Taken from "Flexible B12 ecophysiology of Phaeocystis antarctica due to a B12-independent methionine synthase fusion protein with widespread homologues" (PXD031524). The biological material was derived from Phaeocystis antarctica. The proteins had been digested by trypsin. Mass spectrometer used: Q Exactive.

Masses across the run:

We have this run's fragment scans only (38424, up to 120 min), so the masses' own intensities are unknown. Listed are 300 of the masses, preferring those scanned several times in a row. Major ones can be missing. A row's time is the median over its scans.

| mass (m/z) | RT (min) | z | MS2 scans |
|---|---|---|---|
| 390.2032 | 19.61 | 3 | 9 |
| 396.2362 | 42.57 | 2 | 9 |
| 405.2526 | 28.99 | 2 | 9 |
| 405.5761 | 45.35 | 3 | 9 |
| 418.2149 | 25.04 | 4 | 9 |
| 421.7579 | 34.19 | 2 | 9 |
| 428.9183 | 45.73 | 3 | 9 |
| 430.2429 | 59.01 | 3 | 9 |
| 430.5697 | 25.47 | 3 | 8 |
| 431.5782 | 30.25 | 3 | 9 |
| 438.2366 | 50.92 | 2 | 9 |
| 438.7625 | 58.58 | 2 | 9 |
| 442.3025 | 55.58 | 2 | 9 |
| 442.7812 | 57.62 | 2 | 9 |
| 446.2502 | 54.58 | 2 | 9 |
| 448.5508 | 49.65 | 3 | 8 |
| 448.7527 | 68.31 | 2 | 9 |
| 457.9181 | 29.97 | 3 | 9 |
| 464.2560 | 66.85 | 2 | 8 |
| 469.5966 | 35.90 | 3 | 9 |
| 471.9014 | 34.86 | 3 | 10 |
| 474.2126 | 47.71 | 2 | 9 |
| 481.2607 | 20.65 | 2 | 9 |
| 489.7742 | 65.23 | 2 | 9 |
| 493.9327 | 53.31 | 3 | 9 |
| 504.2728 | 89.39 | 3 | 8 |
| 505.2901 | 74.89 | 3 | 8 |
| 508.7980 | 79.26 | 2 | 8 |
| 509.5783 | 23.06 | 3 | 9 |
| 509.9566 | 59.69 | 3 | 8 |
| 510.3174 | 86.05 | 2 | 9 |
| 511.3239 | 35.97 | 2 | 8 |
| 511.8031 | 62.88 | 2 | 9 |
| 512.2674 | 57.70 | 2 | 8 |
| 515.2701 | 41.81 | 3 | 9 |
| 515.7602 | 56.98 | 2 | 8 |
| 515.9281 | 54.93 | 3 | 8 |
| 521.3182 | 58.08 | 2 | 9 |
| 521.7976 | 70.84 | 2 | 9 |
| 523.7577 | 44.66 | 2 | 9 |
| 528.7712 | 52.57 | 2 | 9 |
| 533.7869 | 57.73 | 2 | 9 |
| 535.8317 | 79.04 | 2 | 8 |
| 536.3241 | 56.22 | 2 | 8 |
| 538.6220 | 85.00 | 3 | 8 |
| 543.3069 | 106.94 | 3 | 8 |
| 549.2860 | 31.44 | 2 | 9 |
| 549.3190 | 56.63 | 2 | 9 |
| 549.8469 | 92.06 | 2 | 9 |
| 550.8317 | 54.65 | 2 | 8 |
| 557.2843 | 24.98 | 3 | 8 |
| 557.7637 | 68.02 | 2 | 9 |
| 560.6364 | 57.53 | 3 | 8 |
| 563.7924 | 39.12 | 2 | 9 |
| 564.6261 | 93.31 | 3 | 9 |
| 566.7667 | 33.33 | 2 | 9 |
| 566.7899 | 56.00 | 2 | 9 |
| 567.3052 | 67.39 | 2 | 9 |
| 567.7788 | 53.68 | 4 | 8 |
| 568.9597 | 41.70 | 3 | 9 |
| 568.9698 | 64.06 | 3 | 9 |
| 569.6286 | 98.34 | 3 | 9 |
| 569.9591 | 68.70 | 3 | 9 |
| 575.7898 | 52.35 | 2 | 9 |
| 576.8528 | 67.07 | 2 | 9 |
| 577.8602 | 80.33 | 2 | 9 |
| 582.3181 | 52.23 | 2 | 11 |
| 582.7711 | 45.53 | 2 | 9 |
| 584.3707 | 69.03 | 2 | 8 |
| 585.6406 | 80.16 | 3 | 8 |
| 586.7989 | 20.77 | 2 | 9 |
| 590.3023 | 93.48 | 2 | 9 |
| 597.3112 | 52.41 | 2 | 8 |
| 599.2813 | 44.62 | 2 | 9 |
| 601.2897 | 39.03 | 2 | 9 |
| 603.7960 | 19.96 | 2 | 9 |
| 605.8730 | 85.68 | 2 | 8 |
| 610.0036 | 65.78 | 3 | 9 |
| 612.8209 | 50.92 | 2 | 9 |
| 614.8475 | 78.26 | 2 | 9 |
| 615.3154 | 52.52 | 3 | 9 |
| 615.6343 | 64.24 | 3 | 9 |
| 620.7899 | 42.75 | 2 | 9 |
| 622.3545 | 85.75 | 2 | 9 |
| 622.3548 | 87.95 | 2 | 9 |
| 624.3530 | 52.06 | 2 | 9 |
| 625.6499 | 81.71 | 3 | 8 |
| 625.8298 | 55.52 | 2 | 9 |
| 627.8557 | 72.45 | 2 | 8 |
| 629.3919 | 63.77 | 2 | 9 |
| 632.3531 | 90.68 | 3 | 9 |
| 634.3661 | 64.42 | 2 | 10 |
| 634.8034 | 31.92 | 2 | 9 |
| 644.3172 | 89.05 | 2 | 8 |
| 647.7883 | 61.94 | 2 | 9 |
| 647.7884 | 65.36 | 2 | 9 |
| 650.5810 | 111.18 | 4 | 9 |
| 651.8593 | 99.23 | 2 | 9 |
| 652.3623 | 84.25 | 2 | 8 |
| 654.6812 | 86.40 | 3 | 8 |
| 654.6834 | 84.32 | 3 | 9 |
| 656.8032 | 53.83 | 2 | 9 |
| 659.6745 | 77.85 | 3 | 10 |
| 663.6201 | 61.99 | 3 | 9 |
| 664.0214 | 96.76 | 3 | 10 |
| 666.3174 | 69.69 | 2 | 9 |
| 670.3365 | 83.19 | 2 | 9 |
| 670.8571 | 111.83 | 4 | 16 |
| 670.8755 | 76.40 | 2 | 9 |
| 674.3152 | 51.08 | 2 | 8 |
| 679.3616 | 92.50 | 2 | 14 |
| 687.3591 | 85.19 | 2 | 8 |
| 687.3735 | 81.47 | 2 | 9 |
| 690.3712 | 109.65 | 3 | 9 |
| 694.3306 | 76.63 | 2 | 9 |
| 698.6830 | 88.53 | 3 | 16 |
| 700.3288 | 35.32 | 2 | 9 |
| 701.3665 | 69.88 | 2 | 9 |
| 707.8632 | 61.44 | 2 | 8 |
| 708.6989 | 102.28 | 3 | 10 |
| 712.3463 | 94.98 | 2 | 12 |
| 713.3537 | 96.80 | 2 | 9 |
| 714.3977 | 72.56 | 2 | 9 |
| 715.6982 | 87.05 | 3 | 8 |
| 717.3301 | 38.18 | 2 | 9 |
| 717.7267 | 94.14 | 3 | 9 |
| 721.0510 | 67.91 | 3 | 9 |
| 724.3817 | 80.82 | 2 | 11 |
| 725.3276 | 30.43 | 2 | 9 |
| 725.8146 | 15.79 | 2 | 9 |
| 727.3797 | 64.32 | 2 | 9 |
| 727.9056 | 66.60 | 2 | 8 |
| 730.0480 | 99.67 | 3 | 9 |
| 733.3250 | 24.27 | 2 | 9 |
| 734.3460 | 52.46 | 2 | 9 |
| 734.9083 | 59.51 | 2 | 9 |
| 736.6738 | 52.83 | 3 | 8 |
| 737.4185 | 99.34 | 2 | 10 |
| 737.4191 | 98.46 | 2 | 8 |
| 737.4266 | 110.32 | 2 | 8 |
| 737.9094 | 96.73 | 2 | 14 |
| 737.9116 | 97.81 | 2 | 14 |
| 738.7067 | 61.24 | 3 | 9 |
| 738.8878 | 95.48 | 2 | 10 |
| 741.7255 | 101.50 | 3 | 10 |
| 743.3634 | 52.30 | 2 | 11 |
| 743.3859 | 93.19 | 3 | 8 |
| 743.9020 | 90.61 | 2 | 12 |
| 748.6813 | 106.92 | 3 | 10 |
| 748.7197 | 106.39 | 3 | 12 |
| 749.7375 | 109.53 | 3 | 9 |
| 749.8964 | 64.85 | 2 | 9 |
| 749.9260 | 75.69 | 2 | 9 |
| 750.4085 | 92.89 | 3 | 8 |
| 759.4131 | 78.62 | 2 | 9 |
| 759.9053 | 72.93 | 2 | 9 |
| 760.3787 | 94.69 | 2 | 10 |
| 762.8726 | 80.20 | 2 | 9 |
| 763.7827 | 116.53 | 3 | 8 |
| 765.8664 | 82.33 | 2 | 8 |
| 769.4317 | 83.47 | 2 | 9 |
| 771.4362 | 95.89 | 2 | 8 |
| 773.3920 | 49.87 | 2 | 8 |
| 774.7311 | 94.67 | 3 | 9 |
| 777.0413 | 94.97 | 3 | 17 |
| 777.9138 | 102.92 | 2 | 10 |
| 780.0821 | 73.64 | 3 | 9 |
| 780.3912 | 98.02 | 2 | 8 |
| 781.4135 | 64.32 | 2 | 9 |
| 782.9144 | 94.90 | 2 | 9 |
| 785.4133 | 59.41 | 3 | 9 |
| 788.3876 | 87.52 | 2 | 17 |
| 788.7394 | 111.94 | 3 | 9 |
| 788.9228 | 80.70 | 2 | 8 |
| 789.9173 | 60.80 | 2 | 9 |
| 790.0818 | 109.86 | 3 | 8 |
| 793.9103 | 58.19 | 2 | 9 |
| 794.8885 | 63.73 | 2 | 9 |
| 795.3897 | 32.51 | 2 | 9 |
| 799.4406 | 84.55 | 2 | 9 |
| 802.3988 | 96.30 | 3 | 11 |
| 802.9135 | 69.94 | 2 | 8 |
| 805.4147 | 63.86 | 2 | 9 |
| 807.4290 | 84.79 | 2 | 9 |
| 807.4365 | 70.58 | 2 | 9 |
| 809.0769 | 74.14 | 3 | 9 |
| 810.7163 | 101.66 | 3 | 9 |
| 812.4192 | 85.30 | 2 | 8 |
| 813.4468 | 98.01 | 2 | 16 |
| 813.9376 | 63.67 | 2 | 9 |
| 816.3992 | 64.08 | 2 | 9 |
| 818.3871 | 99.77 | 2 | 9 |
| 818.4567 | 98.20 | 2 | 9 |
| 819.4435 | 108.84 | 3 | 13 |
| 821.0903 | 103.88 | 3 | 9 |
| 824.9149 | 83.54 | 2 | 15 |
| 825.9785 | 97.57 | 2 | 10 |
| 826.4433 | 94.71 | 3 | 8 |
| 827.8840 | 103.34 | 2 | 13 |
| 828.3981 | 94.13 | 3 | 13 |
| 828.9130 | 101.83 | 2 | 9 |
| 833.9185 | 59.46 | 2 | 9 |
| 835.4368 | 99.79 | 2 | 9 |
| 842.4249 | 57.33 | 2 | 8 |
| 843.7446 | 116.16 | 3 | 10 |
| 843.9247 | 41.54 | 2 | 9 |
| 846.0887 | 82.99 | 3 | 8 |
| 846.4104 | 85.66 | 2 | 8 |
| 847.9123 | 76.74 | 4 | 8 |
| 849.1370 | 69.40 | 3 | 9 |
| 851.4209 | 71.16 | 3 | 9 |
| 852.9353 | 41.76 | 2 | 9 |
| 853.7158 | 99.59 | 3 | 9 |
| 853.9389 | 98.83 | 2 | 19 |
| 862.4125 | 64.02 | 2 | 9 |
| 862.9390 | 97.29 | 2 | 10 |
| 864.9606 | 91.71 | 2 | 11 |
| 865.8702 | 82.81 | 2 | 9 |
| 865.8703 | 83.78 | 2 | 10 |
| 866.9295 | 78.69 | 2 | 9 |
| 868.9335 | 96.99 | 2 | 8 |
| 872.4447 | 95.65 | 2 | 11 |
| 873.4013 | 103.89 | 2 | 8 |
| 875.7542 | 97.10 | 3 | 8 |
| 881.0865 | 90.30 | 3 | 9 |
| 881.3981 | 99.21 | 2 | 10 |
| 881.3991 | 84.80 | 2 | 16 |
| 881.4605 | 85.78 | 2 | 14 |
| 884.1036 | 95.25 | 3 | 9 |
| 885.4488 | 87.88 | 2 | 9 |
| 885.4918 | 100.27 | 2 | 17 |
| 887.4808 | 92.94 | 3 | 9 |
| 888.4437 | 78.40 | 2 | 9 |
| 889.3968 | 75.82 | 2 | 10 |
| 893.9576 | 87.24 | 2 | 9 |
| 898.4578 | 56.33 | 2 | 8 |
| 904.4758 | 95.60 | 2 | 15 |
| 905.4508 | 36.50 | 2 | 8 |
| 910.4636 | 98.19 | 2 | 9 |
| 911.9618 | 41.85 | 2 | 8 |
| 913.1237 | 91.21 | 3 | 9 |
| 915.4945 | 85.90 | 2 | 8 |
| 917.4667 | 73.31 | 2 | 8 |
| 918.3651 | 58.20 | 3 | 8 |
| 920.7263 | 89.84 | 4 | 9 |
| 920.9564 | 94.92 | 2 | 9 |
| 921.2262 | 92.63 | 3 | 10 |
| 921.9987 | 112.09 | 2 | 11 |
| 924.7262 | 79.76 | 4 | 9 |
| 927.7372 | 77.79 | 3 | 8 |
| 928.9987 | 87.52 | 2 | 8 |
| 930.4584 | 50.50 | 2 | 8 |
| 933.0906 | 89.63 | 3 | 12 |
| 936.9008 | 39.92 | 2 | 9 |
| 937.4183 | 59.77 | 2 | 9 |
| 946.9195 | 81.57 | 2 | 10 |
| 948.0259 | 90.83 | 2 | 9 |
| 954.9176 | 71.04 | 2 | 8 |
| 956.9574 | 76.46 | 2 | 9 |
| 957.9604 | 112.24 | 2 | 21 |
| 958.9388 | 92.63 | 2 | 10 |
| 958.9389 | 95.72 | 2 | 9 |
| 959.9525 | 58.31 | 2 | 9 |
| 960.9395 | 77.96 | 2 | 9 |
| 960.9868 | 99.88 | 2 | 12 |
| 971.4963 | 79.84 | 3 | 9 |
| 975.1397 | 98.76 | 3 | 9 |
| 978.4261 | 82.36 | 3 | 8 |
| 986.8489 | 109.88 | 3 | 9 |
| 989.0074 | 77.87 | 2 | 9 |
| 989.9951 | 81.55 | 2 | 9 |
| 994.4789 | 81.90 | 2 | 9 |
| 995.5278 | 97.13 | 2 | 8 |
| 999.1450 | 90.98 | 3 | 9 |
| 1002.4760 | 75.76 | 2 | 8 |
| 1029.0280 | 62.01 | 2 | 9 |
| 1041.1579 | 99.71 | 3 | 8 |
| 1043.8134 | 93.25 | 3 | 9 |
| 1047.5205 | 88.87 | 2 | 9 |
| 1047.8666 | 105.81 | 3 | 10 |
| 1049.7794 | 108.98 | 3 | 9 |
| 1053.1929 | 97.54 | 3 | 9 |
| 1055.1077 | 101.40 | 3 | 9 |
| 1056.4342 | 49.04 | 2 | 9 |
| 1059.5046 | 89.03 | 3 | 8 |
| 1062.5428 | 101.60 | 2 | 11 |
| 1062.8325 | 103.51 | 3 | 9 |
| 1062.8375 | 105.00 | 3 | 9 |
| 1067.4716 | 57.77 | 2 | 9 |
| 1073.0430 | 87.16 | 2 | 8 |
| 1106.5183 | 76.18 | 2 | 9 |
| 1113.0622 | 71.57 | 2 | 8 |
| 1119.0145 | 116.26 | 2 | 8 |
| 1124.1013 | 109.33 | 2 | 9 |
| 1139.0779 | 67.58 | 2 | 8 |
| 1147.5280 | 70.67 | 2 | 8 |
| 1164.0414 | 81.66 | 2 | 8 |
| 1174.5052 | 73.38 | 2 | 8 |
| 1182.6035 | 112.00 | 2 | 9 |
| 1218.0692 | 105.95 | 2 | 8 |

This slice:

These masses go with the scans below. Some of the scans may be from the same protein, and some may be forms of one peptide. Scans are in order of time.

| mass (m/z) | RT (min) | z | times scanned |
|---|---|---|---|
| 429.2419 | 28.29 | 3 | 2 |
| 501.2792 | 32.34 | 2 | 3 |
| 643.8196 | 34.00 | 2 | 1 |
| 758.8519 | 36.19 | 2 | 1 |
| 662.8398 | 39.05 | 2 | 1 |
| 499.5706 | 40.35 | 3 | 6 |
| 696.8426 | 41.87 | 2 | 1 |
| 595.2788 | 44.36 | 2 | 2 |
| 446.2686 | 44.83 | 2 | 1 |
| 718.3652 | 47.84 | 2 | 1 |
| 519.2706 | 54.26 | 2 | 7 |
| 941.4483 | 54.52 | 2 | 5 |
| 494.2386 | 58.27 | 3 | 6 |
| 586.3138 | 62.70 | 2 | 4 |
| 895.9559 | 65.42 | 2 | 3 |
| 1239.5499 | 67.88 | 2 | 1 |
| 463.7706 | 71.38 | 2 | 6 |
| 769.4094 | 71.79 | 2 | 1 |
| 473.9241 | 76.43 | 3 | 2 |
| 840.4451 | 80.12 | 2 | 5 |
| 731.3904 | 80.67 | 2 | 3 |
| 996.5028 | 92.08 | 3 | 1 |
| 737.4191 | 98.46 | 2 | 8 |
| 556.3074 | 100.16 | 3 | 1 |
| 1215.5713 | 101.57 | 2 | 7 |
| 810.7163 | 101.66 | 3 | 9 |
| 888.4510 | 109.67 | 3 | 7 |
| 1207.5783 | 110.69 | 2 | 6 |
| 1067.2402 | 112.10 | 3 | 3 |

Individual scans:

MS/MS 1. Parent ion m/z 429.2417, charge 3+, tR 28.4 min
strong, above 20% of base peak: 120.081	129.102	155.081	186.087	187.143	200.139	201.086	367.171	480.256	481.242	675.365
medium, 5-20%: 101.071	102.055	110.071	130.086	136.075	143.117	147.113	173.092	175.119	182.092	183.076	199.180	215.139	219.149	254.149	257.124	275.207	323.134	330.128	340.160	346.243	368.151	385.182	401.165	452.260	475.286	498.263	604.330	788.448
Leading candidate: QAANIIAEEAKK
Conf.: 99%
From: Small ribosomal subunit protein uS2c (rps2, G9FIC8)
Assigned peaks: y1+ (147.11), y2+ (275.21), y3+ (346.24), y4+ (475.29), y5+ (604.33), y6+ (675.37), y7+ (788.45), b4+ (385.18), b5+ (498.26), y1-H2O+ (129.10), y1-NH3+ (130.09), b2-H2O+ (182.09), b2-NH3+ (183.08), b4-H2O+ (367.17), b4-NH3+ (368.15), b5-H2O+ (480.26), b5-NH3+ (481.24), a1+ (101.07), int AE-CO (173.09), int AN (186.09), int AK (200.14), int AE (201.09), int AAN (257.12), int AEE (330.13), int AEEA (401.17), E immonium (102.06)

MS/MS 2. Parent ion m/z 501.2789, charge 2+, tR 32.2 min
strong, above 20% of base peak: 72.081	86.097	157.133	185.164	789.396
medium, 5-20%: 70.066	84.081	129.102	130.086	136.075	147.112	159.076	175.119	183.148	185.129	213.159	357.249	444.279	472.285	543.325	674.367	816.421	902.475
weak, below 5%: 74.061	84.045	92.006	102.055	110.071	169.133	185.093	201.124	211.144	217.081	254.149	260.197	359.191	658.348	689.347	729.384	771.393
Leading candidate: VLDTESPIK
Conf.: 99%
From: ATP synthase subunit beta (PANT1444_LOCUS20575, A0A7S0I4T9)
Assigned peaks: y1+ (147.11), y2+ (260.20), y3+ (357.25), y4+ (444.28), y6+ (674.37), y7+ (789.40), y8+ (902.48), b2+ (213.16), y1-H2O+ (129.10), y1-NH3+ (130.09), y7-H2O+ (771.39), a2+ (185.16), int PI-CO (183.15), int SP (185.09), int PI (211.14), int DT (217.08), P immonium (70.07), V immonium (72.08), T immonium (74.06), E-H2O immonium (84.05), K-NH3 immonium (84.08), L/I immonium (86.10), E immonium (102.06)

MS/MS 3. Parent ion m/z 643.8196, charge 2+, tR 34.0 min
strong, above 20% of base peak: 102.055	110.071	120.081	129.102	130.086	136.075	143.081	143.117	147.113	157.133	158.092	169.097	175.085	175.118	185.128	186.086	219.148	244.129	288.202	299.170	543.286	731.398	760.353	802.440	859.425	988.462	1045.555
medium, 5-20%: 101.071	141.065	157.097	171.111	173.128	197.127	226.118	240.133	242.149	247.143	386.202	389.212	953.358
Leading candidate: NALEVQDNDIR
Conf.: 99%
From: ATP synthase subunit beta (PANT1444_LOCUS20575, A0A7S0I4T9)
Assigned peaks: y1+ (175.12), y2+ (288.20), y6+ (760.35), y7+ (859.43), y8+ (988.46), b2+ (186.09), b3+ (299.17), y3-NH3+ (386.20), a2+ (158.09), Q immonium (101.07), E immonium (102.06)

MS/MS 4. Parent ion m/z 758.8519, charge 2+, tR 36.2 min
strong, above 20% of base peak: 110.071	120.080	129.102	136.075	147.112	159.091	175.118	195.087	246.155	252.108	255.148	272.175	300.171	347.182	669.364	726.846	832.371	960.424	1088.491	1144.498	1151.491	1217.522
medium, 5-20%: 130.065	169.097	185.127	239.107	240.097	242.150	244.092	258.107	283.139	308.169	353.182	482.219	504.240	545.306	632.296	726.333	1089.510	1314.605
Leading candidate: WLEQQAEQEEAR
Conf.: 99%
From: Uncharacterized protein (PANT1444_LOCUS271, A0A7S0DV60)
Assigned peaks: y1+ (175.12), y2+ (246.16), y4+ (504.24), y5+ (632.30), y7+ (832.37), y8+ (960.42), y9+ (1088.49), y10+ (1217.52), b2+ (300.17), a2+ (272.18), W immonium (159.09)

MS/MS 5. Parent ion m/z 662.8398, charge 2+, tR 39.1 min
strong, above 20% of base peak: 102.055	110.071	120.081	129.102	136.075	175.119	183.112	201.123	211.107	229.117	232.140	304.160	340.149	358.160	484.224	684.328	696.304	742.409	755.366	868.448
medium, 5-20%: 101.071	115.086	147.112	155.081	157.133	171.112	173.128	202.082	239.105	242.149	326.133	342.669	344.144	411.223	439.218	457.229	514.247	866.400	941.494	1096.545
Leading candidate: EVEVLAPPADER
Conf.: 99%
From: AD domain-containing protein (PANT1444_LOCUS9150, A0A7S0HMG9)
Assigned peaks: y1+ (175.12), y2+ (304.16), y6+ (684.33), y6++ (342.67), y7+ (755.37), y8+ (868.45), b2+ (229.12), b3+ (358.16), b4+ (457.23), b2-H2O+ (211.11), b3-H2O+ (340.15), b4-H2O+ (439.22), a1+ (102.06), a2+ (201.12)

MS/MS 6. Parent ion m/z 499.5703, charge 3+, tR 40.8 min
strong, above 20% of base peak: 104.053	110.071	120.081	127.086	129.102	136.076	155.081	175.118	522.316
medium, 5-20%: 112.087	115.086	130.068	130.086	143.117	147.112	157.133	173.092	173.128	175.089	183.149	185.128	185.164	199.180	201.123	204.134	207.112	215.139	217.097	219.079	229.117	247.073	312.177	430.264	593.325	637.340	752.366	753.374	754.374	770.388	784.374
Leading candidate: GPIDMAQM[Oxidation]DPIHR
Conf.: 95%
From: ATP synthase subunit beta (PANT1444_LOCUS20575, A0A7S0I4T9)
Assigned peaks: y1+ (175.12), y2+ (312.18), y4+ (522.32), y5+ (637.34), y6+ (784.37), b2+ (155.08), a2+ (127.09), int ID-CO (201.12), int DM-CO (219.08), int ID (229.12), int DM (247.07), M immonium (104.05), H immonium (110.07), R-NH3 immonium (112.09)

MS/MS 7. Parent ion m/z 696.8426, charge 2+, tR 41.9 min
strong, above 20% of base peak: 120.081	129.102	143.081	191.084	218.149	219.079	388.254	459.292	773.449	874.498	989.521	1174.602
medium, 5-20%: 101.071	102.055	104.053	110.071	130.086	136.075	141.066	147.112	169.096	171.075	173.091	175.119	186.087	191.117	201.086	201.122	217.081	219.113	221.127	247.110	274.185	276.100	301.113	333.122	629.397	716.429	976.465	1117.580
Leading candidate: SMGGADTGSGIAGLAK
Conf.: 99%
From: Mitochondrial carrier protein (PANT1444_LOCUS5938, A0A7S0EB55)
Assigned peaks: y1+ (147.11), y2+ (218.15), y4+ (388.25), y5+ (459.29), y7+ (629.40), y8+ (716.43), y9+ (773.45), y10+ (874.50), y11+ (989.52), y13+ (1117.58), y14+ (1174.60), b2+ (219.08), b3+ (276.10), b4+ (333.12), y1-H2O+ (129.10), y1-NH3+ (130.09), y2-NH3+ (201.12), a2+ (191.08), int GGA (186.09), int DT (217.08), int GGAD (301.11), M immonium (104.05)

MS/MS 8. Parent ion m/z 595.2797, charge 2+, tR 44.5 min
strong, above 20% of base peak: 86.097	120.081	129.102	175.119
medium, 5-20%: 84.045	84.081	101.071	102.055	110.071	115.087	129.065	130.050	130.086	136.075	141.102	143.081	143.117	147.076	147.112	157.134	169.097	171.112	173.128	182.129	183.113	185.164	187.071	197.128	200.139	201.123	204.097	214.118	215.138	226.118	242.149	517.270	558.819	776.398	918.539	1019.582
Leading candidate: AAAMAAELAADGQ
Conf.: 90%
From: ATP synthase subunit beta (PANT1444_LOCUS20575, A0A7S0I4T9)
Assigned peaks: y1+ (147.08), y2+ (204.10), b2+ (143.08), b3+ (214.12), y1-H2O+ (129.07), y1-NH3+ (130.05), y2-NH3+ (187.07), a2+ (115.09), E-H2O immonium (84.05), L/I immonium (86.10), Q immonium (101.07), E immonium (102.06)

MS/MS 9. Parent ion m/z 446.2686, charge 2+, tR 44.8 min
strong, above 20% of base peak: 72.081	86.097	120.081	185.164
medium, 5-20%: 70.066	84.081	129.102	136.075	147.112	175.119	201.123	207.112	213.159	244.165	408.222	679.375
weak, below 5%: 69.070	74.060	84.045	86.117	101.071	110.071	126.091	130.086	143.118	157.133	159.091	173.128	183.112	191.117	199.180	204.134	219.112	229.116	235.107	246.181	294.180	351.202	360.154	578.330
Leading candidate: IVTGIGGFK
Conf.: 99%
From: Mitochondrial carrier protein (PANT1444_LOCUS5938, A0A7S0EB55)
Assigned peaks: y1+ (147.11), y2+ (294.18), y3+ (351.20), y4+ (408.22), y6+ (578.33), y7+ (679.38), b2+ (213.16), y1-H2O+ (129.10), y1-NH3+ (130.09), a2+ (185.16), int VT-CO (173.13), int VT-H2O (183.11), int VT (201.12), V immonium (72.08), T immonium (74.06), K-NH3 immonium (84.08), L/I immonium (86.10), F immonium (120.08)

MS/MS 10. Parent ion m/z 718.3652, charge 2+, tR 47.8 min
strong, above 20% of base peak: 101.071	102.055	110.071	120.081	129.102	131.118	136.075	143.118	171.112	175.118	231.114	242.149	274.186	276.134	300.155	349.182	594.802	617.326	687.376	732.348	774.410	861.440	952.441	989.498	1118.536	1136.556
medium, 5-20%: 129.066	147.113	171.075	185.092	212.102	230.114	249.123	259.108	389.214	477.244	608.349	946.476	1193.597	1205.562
Leading candidate: KNFGC[Carbamidomethyl]THFIVGR
Conf.: 15%
Other candidates: LQLQGQADFTGTR picked at isotope +1 [10%]
The evidence is split between these peptides.
Assigned peaks under the best match: y1+ (175.12), y8+ (989.50), y10+ (1193.60), H immonium (110.07), F immonium (120.08)

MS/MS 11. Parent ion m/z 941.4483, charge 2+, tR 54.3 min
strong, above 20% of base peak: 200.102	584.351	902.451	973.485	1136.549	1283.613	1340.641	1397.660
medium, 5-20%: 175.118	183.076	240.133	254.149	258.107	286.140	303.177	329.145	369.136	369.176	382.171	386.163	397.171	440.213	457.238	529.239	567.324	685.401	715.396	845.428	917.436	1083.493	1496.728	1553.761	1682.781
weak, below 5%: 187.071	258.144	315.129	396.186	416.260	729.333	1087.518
Leading candidate: AQEGVGGFYAGC[Carbamidomethyl]TPAIQR
Conf.: 99%
From: Mitochondrial carrier protein (PANT1444_LOCUS5938, A0A7S0EB55)
Assigned peaks: y1+ (175.12), y2+ (303.18), y3+ (416.26), y5+ (584.35), y6+ (685.40), y7+ (845.43), y8+ (902.45), y9+ (973.49), y10+ (1136.55), y11+ (1283.61), y12+ (1340.64), y13+ (1397.66), y14+ (1496.73), y15+ (1553.76), y16+ (1682.78), b2+ (200.10), b3+ (329.15), b4+ (386.16), y5-NH3+ (567.32), b2-NH3+ (183.08), b4-NH3+ (369.14), int EG (187.07), int QE (258.11), int EGV (286.14), int QEG (315.13)

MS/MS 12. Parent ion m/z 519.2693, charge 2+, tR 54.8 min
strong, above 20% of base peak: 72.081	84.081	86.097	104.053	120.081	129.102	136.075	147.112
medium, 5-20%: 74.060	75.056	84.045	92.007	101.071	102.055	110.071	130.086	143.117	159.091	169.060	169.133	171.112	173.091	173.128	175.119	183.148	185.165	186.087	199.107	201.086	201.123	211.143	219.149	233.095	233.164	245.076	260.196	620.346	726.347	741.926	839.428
Leading candidate: unassigned

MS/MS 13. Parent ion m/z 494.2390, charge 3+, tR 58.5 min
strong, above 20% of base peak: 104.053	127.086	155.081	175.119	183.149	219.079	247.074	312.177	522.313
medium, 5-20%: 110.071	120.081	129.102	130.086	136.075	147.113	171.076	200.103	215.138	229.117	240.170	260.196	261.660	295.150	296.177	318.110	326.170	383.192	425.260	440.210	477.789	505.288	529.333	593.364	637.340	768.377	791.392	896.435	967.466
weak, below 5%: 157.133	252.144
Relative to scan 6, this peptide measures about 15.99 Da lighter. Shared peaks include scan 6's b2+, y1+, y2+, y4+ and y5+. Shifted by that mass: scan 6's y6+ to 768.38.
Leading candidate: GPIDMAQMDPIHR
Conf.: 99%
From: ATP synthase subunit beta (PANT1444_LOCUS20575, A0A7S0I4T9)
Assigned peaks: y1+ (175.12), y2+ (312.18), y3+ (425.26), y4+ (522.31), y4++ (261.66), y5+ (637.34), y6+ (768.38), y7+ (896.44), y8+ (967.47), b2+ (155.08), b4+ (383.19), y2-NH3+ (295.15), y4-NH3+ (505.29), y7-NH3++ (440.21), a2+ (127.09), a3+ (240.17), int AQ (200.10), int DM-CO (219.08), int ID (229.12), int DM (247.07), int DMA (318.11), int PID (326.17), M immonium (104.05), H immonium (110.07)

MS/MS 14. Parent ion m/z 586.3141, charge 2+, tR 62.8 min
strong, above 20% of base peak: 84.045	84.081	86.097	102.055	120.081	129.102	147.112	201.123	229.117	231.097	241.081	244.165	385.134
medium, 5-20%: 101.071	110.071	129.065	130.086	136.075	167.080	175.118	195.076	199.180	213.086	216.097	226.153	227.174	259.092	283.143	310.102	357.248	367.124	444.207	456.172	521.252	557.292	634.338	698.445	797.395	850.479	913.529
Leading candidate: EESGALDLLPK
Conf.: 99%
From: Small ribosomal subunit protein uS2c (rps2, G9FIC8)
Assigned peaks: y1+ (147.11), y2+ (244.17), y3+ (357.25), y6+ (698.45), y9+ (913.53), b2+ (259.09), y1-H2O+ (129.10), y1-NH3+ (130.09), y2-H2O+ (226.15), b2-H2O+ (241.08), b4-H2O+ (385.13), b5-H2O+ (456.17), a1+ (102.06), a2+ (231.10), int GA-CO (101.07), int GA (129.07), int LL-CO (199.18), int LD-CO (201.12), int SGA (216.10), int LL (227.17), int LD (229.12), E-H2O immonium (84.05), K-NH3 immonium (84.08), L/I immonium (86.10)

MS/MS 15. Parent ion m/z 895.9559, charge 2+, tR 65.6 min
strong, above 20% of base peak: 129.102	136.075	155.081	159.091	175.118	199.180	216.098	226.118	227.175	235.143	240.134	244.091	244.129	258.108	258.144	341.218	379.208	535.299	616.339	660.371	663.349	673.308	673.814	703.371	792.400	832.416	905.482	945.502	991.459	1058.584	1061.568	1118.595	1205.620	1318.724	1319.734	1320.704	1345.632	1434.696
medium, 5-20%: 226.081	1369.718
Leading candidate: ATAINDSGGVIEGAGVFGR
Conf.: 99%
From: Uncharacterized protein (PANT1444_LOCUS11678, A0A7S0EQ26)
Assigned peaks: y1+ (175.12), y3+ (379.21), y5+ (535.30), y7+ (663.35), y8+ (792.40), y9+ (905.48), y11+ (1061.57), y12+ (1118.60), y13+ (1205.62), y15+ (1434.70), b3+ (244.13), b7+ (673.31), b2-H2O+ (155.08), b3-H2O+ (226.12), int EGA (258.11)

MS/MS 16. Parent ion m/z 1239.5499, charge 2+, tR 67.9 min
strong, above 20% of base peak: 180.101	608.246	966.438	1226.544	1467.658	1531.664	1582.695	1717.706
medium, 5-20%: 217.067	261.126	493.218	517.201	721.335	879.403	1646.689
Leading candidate: IM[Oxidation]SQTALADGTM[Oxidation]PYSGTLDC[Carbamidomethyl]WK
Conf.: 90%
From: Mitochondrial carrier protein (PANT1444_LOCUS5938, A0A7S0EB55)
Assigned peaks: y3+ (493.22), y4+ (608.25), y5+ (721.34), y7+ (879.40), y8+ (966.44), y10+ (1226.54), y13+ (1531.66), y14+ (1646.69), y15+ (1717.71), b2+ (261.13), y13-CH4SO+ (1467.66), b15-NH3+ (1582.70)

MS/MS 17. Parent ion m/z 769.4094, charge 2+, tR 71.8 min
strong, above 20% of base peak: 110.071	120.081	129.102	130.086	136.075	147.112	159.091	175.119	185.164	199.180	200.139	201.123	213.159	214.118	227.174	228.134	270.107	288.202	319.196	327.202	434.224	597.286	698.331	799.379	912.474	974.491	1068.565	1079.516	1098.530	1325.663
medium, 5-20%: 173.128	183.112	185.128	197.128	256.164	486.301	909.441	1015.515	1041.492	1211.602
Leading candidate: LVNLGELTTYDTAK
Conf.: 99%
From: Mitochondrial carrier protein (PANT1444_LOCUS5938, A0A7S0EB55)
Assigned peaks: y1+ (147.11), y3+ (319.20), y4+ (434.22), y5+ (597.29), y6+ (698.33), y7+ (799.38), y8+ (912.47), y10+ (1098.53), y11+ (1211.60), y12+ (1325.66), b2+ (213.16), b3+ (327.20), y1-H2O+ (129.10), y1-NH3+ (130.09), y2-H2O+ (200.14), y2-NH3+ (201.12), a2+ (185.16), int VN (214.12), int NL (228.13), Y immonium (136.08)

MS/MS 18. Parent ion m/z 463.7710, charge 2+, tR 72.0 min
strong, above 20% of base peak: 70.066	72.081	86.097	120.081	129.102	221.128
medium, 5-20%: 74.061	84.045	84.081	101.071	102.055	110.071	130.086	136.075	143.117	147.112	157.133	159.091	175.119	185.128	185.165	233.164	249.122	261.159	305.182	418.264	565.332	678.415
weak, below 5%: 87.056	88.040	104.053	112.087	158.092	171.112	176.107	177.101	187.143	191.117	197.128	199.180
Leading candidate: TFLFIGTK
Conf.: 99%
From: Small ribosomal subunit protein uS2c (rps2, G9FIC8)
Assigned peaks: y1+ (147.11), y3+ (305.18), y4+ (418.26), y5+ (565.33), y6+ (678.42), b2+ (249.12), y1-H2O+ (129.10), y1-NH3+ (130.09), a1+ (74.06), a2+ (221.13), int IG-CO (143.12), int IG (171.11), int FL-CO (233.16), int FL (261.16), K-NH3 immonium (84.08), L/I immonium (86.10), F immonium (120.08)

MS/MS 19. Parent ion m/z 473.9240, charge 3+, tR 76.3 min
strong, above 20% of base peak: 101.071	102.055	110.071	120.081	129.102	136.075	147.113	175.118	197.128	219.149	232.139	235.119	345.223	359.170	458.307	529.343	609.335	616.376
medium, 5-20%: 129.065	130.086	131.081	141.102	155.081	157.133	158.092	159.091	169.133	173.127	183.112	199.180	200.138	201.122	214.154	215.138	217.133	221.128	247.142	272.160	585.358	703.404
Leading candidate: FTQAGAEVSALLGR
Conf.: 90%
From: ATP synthase subunit beta (PANT1444_LOCUS20575, A0A7S0I4T9)
Assigned peaks: y1+ (175.12), y2+ (232.14), y3+ (345.22), y4+ (458.31), y5+ (529.34), y6+ (616.38), y1-NH3+ (158.09), b3-H2O+ (359.17), a2+ (221.13), int AG (129.07), int SAL (272.16), Q immonium (101.07), E immonium (102.06), F immonium (120.08)

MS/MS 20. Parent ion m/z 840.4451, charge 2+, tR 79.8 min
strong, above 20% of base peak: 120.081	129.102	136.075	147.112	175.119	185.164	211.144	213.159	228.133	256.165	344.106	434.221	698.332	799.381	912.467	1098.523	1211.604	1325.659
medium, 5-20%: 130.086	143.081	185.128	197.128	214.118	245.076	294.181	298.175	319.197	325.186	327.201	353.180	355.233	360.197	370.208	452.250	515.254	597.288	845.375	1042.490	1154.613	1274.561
Relative to scan 17, the neutral mass is about 142.07 Da heavier. The peaks in common include that scan's y4+, y5+, y6+, y7+, y8+, y10+, y11+ and y12+. Moved by the same mass: scan 17's b2+ to 355.23 (b4+ here).
Leading candidate: AALVNLGELTTYDTAK
Conf.: 99%
From: Mitochondrial carrier protein (PANT1444_LOCUS5938, A0A7S0EB55)
Assigned peaks: y1+ (147.11), y3+ (319.20), y4+ (434.22), y5+ (597.29), y6+ (698.33), y7+ (799.38), y8+ (912.47), y10+ (1098.52), y11+ (1211.60), y12+ (1325.66), b2+ (143.08), b3+ (256.17), b4+ (355.23), y1-H2O+ (129.10), y1-NH3+ (130.09), b5-NH3+ (452.25), int AL (185.13), int LV-CO (185.16), int LV (213.16), int VN (214.12), int NL (228.13), int LVN (327.20), Y immonium (136.08)

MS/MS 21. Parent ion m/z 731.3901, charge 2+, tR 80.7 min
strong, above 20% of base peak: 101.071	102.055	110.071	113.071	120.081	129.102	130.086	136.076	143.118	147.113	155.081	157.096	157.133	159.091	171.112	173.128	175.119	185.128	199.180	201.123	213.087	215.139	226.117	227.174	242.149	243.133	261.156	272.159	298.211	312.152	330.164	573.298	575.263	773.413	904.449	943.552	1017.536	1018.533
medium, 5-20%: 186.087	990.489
Leading candidate: TGLLSTLIGENESK
Conf.: 60%
From: RNA helicase (PANT1444_LOCUS15167, A0A7S0F158), if the peptide is right
Assigned peaks: y1+ (147.11), b3+ (272.16), y1-H2O+ (129.10), y1-NH3+ (130.09), E immonium (102.06)

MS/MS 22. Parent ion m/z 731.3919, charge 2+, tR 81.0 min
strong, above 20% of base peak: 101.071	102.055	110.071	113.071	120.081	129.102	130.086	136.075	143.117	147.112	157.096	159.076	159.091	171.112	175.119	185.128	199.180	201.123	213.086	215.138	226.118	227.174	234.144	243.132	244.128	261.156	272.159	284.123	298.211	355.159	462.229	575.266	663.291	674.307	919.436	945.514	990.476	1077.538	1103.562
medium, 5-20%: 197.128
Leading candidate: TGLLSTLIGENESK
Conf.: 90%
From: RNA helicase (PANT1444_LOCUS15167, A0A7S0F158)
Assigned peaks: y1+ (147.11), y2+ (234.14), y6+ (663.29), y10+ (1077.54), b2+ (159.08), b3+ (272.16), y1-H2O+ (129.10), y1-NH3+ (130.09), E immonium (102.06)

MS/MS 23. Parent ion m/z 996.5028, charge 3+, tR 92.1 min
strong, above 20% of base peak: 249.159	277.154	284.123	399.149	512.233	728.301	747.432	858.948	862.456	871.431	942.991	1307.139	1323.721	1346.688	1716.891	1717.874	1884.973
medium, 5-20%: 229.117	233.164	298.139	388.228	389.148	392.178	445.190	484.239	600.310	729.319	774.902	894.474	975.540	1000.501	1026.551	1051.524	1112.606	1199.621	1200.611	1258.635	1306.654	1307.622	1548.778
Leading candidate: IYVPADDLTDPAPATTFSHLDATTVLSR
Conf.: 99%
From: ATP synthase subunit beta (PANT1444_LOCUS20575, A0A7S0I4T9)
Assigned peaks: y7+ (747.43), y8+ (862.46), y9+ (975.54), y10+ (1112.61), y11+ (1199.62), y12+ (1346.69), y14+ (1548.78), y14++ (774.90), y16+ (1716.89), y16++ (858.95), y17++ (894.47), y18+ (1884.97), y18++ (942.99), y19++ (1000.50), y25++ (1306.65), y25+++ (871.43), b2+ (277.15), b25++ (1307.14), a2+ (249.16), int DL (229.12), int PAD (284.12), int PADD (399.15), int DDLT (445.19), int PADDL (512.23)

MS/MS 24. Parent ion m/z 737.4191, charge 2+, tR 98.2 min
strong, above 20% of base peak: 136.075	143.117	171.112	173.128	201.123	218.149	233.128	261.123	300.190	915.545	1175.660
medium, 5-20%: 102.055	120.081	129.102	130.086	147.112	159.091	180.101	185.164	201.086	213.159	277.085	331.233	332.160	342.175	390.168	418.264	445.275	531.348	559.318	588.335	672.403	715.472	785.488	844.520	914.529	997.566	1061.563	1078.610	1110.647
Leading candidate: TVVIM[Oxidation]ELINNIAK
Conf.: 99%
From: ATP synthase subunit beta (PANT1444_LOCUS20575, A0A7S0I4T9)
Assigned peaks: y1+ (147.11), y2+ (218.15), y3+ (331.23), y4+ (445.28), y5+ (559.32), y6+ (672.40), y7+ (785.49), y8+ (914.53), y9+ (1061.56), b2+ (201.12), b3+ (300.19), y1-H2O+ (129.10), y1-NH3+ (130.09), y9-CH4SO+ (997.57), y10-CH4SO+ (1110.65), a2+ (173.13), int VI-CO (185.16), int VI (213.16), int IM[Oxidation] (261.12), int M[Oxidation]E (277.09), int INN (342.18), int IM[Oxidation]E (390.17), E immonium (102.06)
Probably co-isolated: VAEPYAEALLSLAK (2+), giving b2+ (171.11), y4+ (418.26), y5+ (531.35), y7+ (715.47), y9+ (915.55), y10+ (1078.61), y11+ (1175.66)

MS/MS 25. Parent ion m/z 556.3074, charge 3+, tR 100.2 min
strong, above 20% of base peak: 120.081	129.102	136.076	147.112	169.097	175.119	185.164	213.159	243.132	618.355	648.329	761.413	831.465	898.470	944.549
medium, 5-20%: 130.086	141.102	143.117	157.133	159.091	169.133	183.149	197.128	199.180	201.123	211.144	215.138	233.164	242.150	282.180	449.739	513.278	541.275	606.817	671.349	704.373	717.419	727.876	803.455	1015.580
Leading candidate: LVLEVSQHLGESTVR
Conf.: 99%
From: ATP synthase subunit beta (PANT1444_LOCUS20575, A0A7S0I4T9)
Assigned peaks: y1+ (175.12), y6+ (648.33), y7+ (761.41), y8+ (898.47), y8++ (449.74), y11++ (606.82), y13++ (727.88), b2+ (213.16), a2+ (185.16)

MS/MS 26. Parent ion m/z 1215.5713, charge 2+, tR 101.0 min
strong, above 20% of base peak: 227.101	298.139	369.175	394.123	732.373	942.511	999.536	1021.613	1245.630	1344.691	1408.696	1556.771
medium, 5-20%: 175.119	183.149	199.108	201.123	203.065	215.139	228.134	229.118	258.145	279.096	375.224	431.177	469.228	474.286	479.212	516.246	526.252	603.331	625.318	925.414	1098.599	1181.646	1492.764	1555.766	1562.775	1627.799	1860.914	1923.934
Leading candidate: YDDLPEAAFYM[Oxidation]VGPIEEVVEK
Conf.: 99%
From: ATP synthase subunit beta (PANT1444_LOCUS20575, A0A7S0I4T9)
Assigned peaks: y3+ (375.22), y4+ (474.29), y5+ (603.33), y6+ (732.37), y8+ (942.51), y9+ (999.54), y10+ (1098.60), y11+ (1245.63), y12+ (1408.70), y13+ (1555.77), y17+ (1923.93), b2+ (279.10), b3+ (394.12), y2-H2O+ (258.15), y12-CH4SO+ (1344.69), int PE-CO (199.11), int DL-CO (201.12), int PE (227.10), int DL (229.12), int PEA (298.14), int PEAA (369.18), int PIEE (469.23), int PEAAF (516.25), y13+ 13C (1556.77)

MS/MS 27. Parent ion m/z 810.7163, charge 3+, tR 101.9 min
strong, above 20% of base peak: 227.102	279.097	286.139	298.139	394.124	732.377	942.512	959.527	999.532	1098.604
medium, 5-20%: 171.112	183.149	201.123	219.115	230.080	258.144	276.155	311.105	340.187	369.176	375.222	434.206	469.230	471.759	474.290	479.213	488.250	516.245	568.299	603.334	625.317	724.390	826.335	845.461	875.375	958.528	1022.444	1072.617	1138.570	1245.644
The same neutral mass as scan 26, in a different charge state. Recurring here: scan 26's y3+, y4+, y5+, y6+, y8+, y9+, y10+ and y11+.
Leading candidate: YDDLPEAAFYM[Oxidation]VGPIEEVVEK
Conf.: 99%
From: ATP synthase subunit beta (PANT1444_LOCUS20575, A0A7S0I4T9)
Assigned peaks: y2+ (276.16), y3+ (375.22), y4+ (474.29), y5+ (603.33), y6+ (732.38), y7+ (845.46), y8+ (942.51), y8++ (471.76), y9+ (999.53), y10+ (1098.60), y11+ (1245.64), b2+ (279.10), b3+ (394.12), b8+ (875.38), b9+ (1022.44), y2-H2O+ (258.14), int PE (227.10), int PEA (298.14), int YM[Oxidation] (311.11), int LPE (340.19), int PEAA (369.18), int PIEE (469.23), int PEAAF (516.25), int PIEEV (568.30)

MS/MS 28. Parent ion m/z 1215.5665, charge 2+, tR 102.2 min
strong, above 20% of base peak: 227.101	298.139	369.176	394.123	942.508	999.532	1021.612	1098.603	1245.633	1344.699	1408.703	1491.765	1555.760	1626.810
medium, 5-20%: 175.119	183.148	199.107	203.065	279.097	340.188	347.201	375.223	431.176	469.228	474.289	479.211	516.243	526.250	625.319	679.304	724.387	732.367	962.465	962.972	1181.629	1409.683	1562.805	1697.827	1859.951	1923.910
The same neutral mass as scan 27, in a different charge state and at about the same time. The peaks in common include that scan's b3+, y3+, y4+, y6+, y8+, y9+, y10+ and y11+.
Leading candidate: YDDLPEAAFYM[Oxidation]VGPIEEVVEK
Conf.: 90%
From: ATP synthase subunit beta (PANT1444_LOCUS20575, A0A7S0I4T9)
Assigned peaks: y3+ (375.22), y4+ (474.29), y6+ (732.37), y8+ (942.51), y9+ (999.53), y10+ (1098.60), y11+ (1245.63), y12+ (1408.70), y13+ (1555.76), y14+ (1626.81), y15+ (1697.83), y17+ (1923.91), y17++ (962.47), b2+ (279.10), b3+ (394.12), y11-CH4SO+ (1181.63), y12-CH4SO+ (1344.70), y13-CH4SO+ (1491.77), y14-CH4SO+ (1562.81), int PE-CO (199.11), int PE (227.10), int PEA (298.14), int LPE (340.19), int PEAA (369.18), int PIEE (469.23), int PEAAF (516.24), int PEAAFY (679.30)

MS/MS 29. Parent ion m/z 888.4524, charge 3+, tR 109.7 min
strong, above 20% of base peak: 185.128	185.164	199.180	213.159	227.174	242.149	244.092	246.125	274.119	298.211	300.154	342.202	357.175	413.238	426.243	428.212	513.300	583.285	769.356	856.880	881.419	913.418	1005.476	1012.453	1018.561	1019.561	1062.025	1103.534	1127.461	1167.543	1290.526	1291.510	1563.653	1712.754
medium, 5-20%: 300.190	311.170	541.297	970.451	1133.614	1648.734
Leading candidate: ALQDIIAILGMDELSEDDKM[Oxidation]TVAR
Conf.: 85%
From: ATP synthase subunit beta (PANT1444_LOCUS20575, A0A7S0I4T9)
Assigned peaks: y10+ (1167.54), y15+ (1712.75), y15++ (856.88), y16++ (913.42), y18++ (1005.48), y19++ (1062.03), b2+ (185.13), b4+ (428.21), b5+ (541.30), y10-CH4SO+ (1103.53), y16-CH4SO++ (881.42), a5+ (513.30), int IIA (298.21), int DII (342.20), int LQD (357.18), int DIIA (413.24)

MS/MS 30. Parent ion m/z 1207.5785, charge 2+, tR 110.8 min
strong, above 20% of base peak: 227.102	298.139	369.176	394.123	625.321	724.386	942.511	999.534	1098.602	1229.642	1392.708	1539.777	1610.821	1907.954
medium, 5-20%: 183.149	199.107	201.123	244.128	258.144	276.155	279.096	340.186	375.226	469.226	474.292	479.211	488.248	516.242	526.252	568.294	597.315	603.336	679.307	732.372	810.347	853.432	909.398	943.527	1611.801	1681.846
Against scan 28, the neutral mass is about 15.98 Da lighter. Recurring here: that scan's b2+, b3+, y3+, y4+, y6+, y8+, y9+ and y10+. Moved by the same mass: scan 28's y11+ to 1229.64, y12+ to 1392.71, y13+ to 1539.78, y14+ to 1610.82, y15+ to 1681.85.
Leading candidate: YDDLPEAAFYMVGPIEEVVEK
Conf.: 99%
From: ATP synthase subunit beta (PANT1444_LOCUS20575, A0A7S0I4T9)
Assigned peaks: y2+ (276.16), y3+ (375.23), y4+ (474.29), y5+ (603.34), y6+ (732.37), y8+ (942.51), y9+ (999.53), y10+ (1098.60), y11+ (1229.64), y12+ (1392.71), y13+ (1539.78), y14+ (1610.82), y15+ (1681.85), y17+ (1907.95), b2+ (279.10), b3+ (394.12), y2-H2O+ (258.14), int PE-CO (199.11), int PE (227.10), int PEA (298.14), int LPE (340.19), int PEAA (369.18), int PIEE (469.23), int PEAAF (516.24), int PIEEV (568.29), int PEAAFY (679.31)

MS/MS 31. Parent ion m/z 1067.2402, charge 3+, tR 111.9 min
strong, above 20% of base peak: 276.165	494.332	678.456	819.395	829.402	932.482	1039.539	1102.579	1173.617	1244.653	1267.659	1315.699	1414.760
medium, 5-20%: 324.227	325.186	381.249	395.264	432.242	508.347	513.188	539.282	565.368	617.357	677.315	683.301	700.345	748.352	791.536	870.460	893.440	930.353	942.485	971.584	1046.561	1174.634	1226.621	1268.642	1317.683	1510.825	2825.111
Leading candidate: LGIPIIAILDTNC[Carbamidomethyl]DPNLVDIPIPANDDAVK
Conf.: 90%
From: Small ribosomal subunit protein uS2c (rps2, G9FIC8)
Assigned peaks: y4+ (432.24), y8+ (829.40), y9+ (942.49), y10+ (1039.54), y12+ (1267.66), b4+ (381.25), b5+ (494.33), b7+ (678.46), b8+ (791.54), int IPI (324.23), int PNL (325.19), int PIIA (395.26), int PIIAI (508.35), int PNLVD (539.28)

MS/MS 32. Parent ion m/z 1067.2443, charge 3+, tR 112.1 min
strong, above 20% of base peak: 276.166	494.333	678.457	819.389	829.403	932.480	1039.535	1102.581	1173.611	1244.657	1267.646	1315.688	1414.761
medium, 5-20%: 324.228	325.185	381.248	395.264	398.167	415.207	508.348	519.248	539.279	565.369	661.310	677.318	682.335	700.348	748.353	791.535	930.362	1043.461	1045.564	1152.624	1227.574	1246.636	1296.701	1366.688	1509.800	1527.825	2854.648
Same precursor as scan 31 and at about the same time. Recurring here: that scan's b4+, b5+, b7+, b8+, y8+, y10+ and y12+.
Leading candidate: LGIPIIAILDTNC[Carbamidomethyl]DPNLVDIPIPANDDAVK
Conf.: 90%
From: Small ribosomal subunit protein uS2c (rps2, G9FIC8)
Assigned peaks: y6+ (661.31), y8+ (829.40), y8++ (415.21), y10+ (1039.54), y11+ (1152.62), y12+ (1267.65), b4+ (381.25), b5+ (494.33), b7+ (678.46), b8+ (791.54), b14+ (1509.80), int IPI (324.23), int PNL (325.19), int PIIA (395.26), int PAND (398.17), int PIIAI (508.35), int PNLVD (539.28)

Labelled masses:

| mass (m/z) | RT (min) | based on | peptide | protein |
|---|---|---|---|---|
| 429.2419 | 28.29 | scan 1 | QAANIIAEEAKK | rps2 |
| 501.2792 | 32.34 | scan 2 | VLDTESPIK | ATP synthase subunit beta (A0A7S0I4T9) |
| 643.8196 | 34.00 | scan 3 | NALEVQDNDIR | ATP synthase subunit beta (A0A7S0I4T9) |
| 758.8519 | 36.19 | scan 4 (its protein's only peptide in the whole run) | WLEQQAEQEEAR | Uncharacterized protein (A0A7S0DV60) (rests on one peptide) |
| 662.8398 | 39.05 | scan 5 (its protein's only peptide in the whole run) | EVEVLAPPADER | AD domain-containing protein (A0A7S0HMG9) (rests on one peptide) |
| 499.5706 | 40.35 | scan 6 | GPIDMAQM[Oxidation]DPIHR | ATP synthase subunit beta (A0A7S0I4T9) |
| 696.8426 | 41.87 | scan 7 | SMGGADTGSGIAGLAK | Mitochondrial carrier protein (A0A7S0EB55) |
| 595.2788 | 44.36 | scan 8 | AAAMAAELAADGQ | ATP synthase subunit beta (A0A7S0I4T9) |
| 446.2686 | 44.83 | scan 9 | IVTGIGGFK | Mitochondrial carrier protein (A0A7S0EB55) |
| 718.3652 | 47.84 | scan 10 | KNFGC[Carbamidomethyl]THFIVGR (only a guess) | - |
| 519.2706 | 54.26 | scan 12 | unknown | - |
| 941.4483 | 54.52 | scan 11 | AQEGVGGFYAGC[Carbamidomethyl]TPAIQR | Mitochondrial carrier protein (A0A7S0EB55) |
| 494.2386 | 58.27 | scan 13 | GPIDMAQMDPIHR | ATP synthase subunit beta (A0A7S0I4T9) |
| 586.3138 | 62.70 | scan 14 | EESGALDLLPK | rps2 |
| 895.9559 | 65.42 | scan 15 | ATAINDSGGVIEGAGVFGR | Uncharacterized protein (A0A7S0EQ26) |
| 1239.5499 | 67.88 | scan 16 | IM[Oxidation]SQTALADGTM[Oxidation]PYSGTLDC[Carbamidomethyl]WK | Mitochondrial carrier protein (A0A7S0EB55) |
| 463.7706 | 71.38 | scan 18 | TFLFIGTK | rps2 |
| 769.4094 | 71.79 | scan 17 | LVNLGELTTYDTAK | Mitochondrial carrier protein (A0A7S0EB55) |
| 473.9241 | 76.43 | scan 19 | FTQAGAEVSALLGR | ATP synthase subunit beta (A0A7S0I4T9) |
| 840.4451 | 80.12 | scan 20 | AALVNLGELTTYDTAK | Mitochondrial carrier protein (A0A7S0EB55) |
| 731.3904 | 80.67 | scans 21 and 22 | TGLLSTLIGENESK | RNA helicase (A0A7S0F158) |
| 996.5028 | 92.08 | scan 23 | IYVPADDLTDPAPATTFSHLDATTVLSR | ATP synthase subunit beta (A0A7S0I4T9) |
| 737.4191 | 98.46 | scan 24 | TVVIM[Oxidation]ELINNIAK | ATP synthase subunit beta (A0A7S0I4T9) |
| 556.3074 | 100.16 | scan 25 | LVLEVSQHLGESTVR | ATP synthase subunit beta (A0A7S0I4T9) |
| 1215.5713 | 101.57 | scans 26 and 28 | YDDLPEAAFYM[Oxidation]VGPIEEVVEK | ATP synthase subunit beta (A0A7S0I4T9) |
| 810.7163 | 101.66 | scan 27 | YDDLPEAAFYM[Oxidation]VGPIEEVVEK | ATP synthase subunit beta (A0A7S0I4T9) |
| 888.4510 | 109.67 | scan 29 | ALQDIIAILGMDELSEDDKM[Oxidation]TVAR | ATP synthase subunit beta (A0A7S0I4T9) |
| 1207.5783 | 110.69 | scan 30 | YDDLPEAAFYMVGPIEEVVEK | ATP synthase subunit beta (A0A7S0I4T9) |
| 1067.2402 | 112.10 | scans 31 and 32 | LGIPIIAILDTNC[Carbamidomethyl]DPNLVDIPIPANDDAVK | rps2 |

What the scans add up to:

- Scans 1, 14, 18, 31 and 32: 4 peptides of Small ribosomal subunit protein uS2c (rps2, G9FIC8). These scans cover residues 66-73, 75-86, 121-131 and 179-208 of its 229 residues.
- Scans 2, 3, 6, 8, 13, 19, 23, 24, 25, 26, 27, 28, 29 and 30: 10 peptides of ATP synthase subunit beta (PANT1444_LOCUS20575, A0A7S0I4T9). These scans cover residues 52-77, 93-101, 124-136, 181-193, 278-291, 327-354, 400-423 and 466-499 of its 499 residues.
- Scans 7, 9, 11, 16, 17 and 20: 6 peptides of Mitochondrial carrier protein (PANT1444_LOCUS5938, A0A7S0EB55). These scans cover residues 4-19, 173-206, 245-266 and 304-312 of its 312 residues.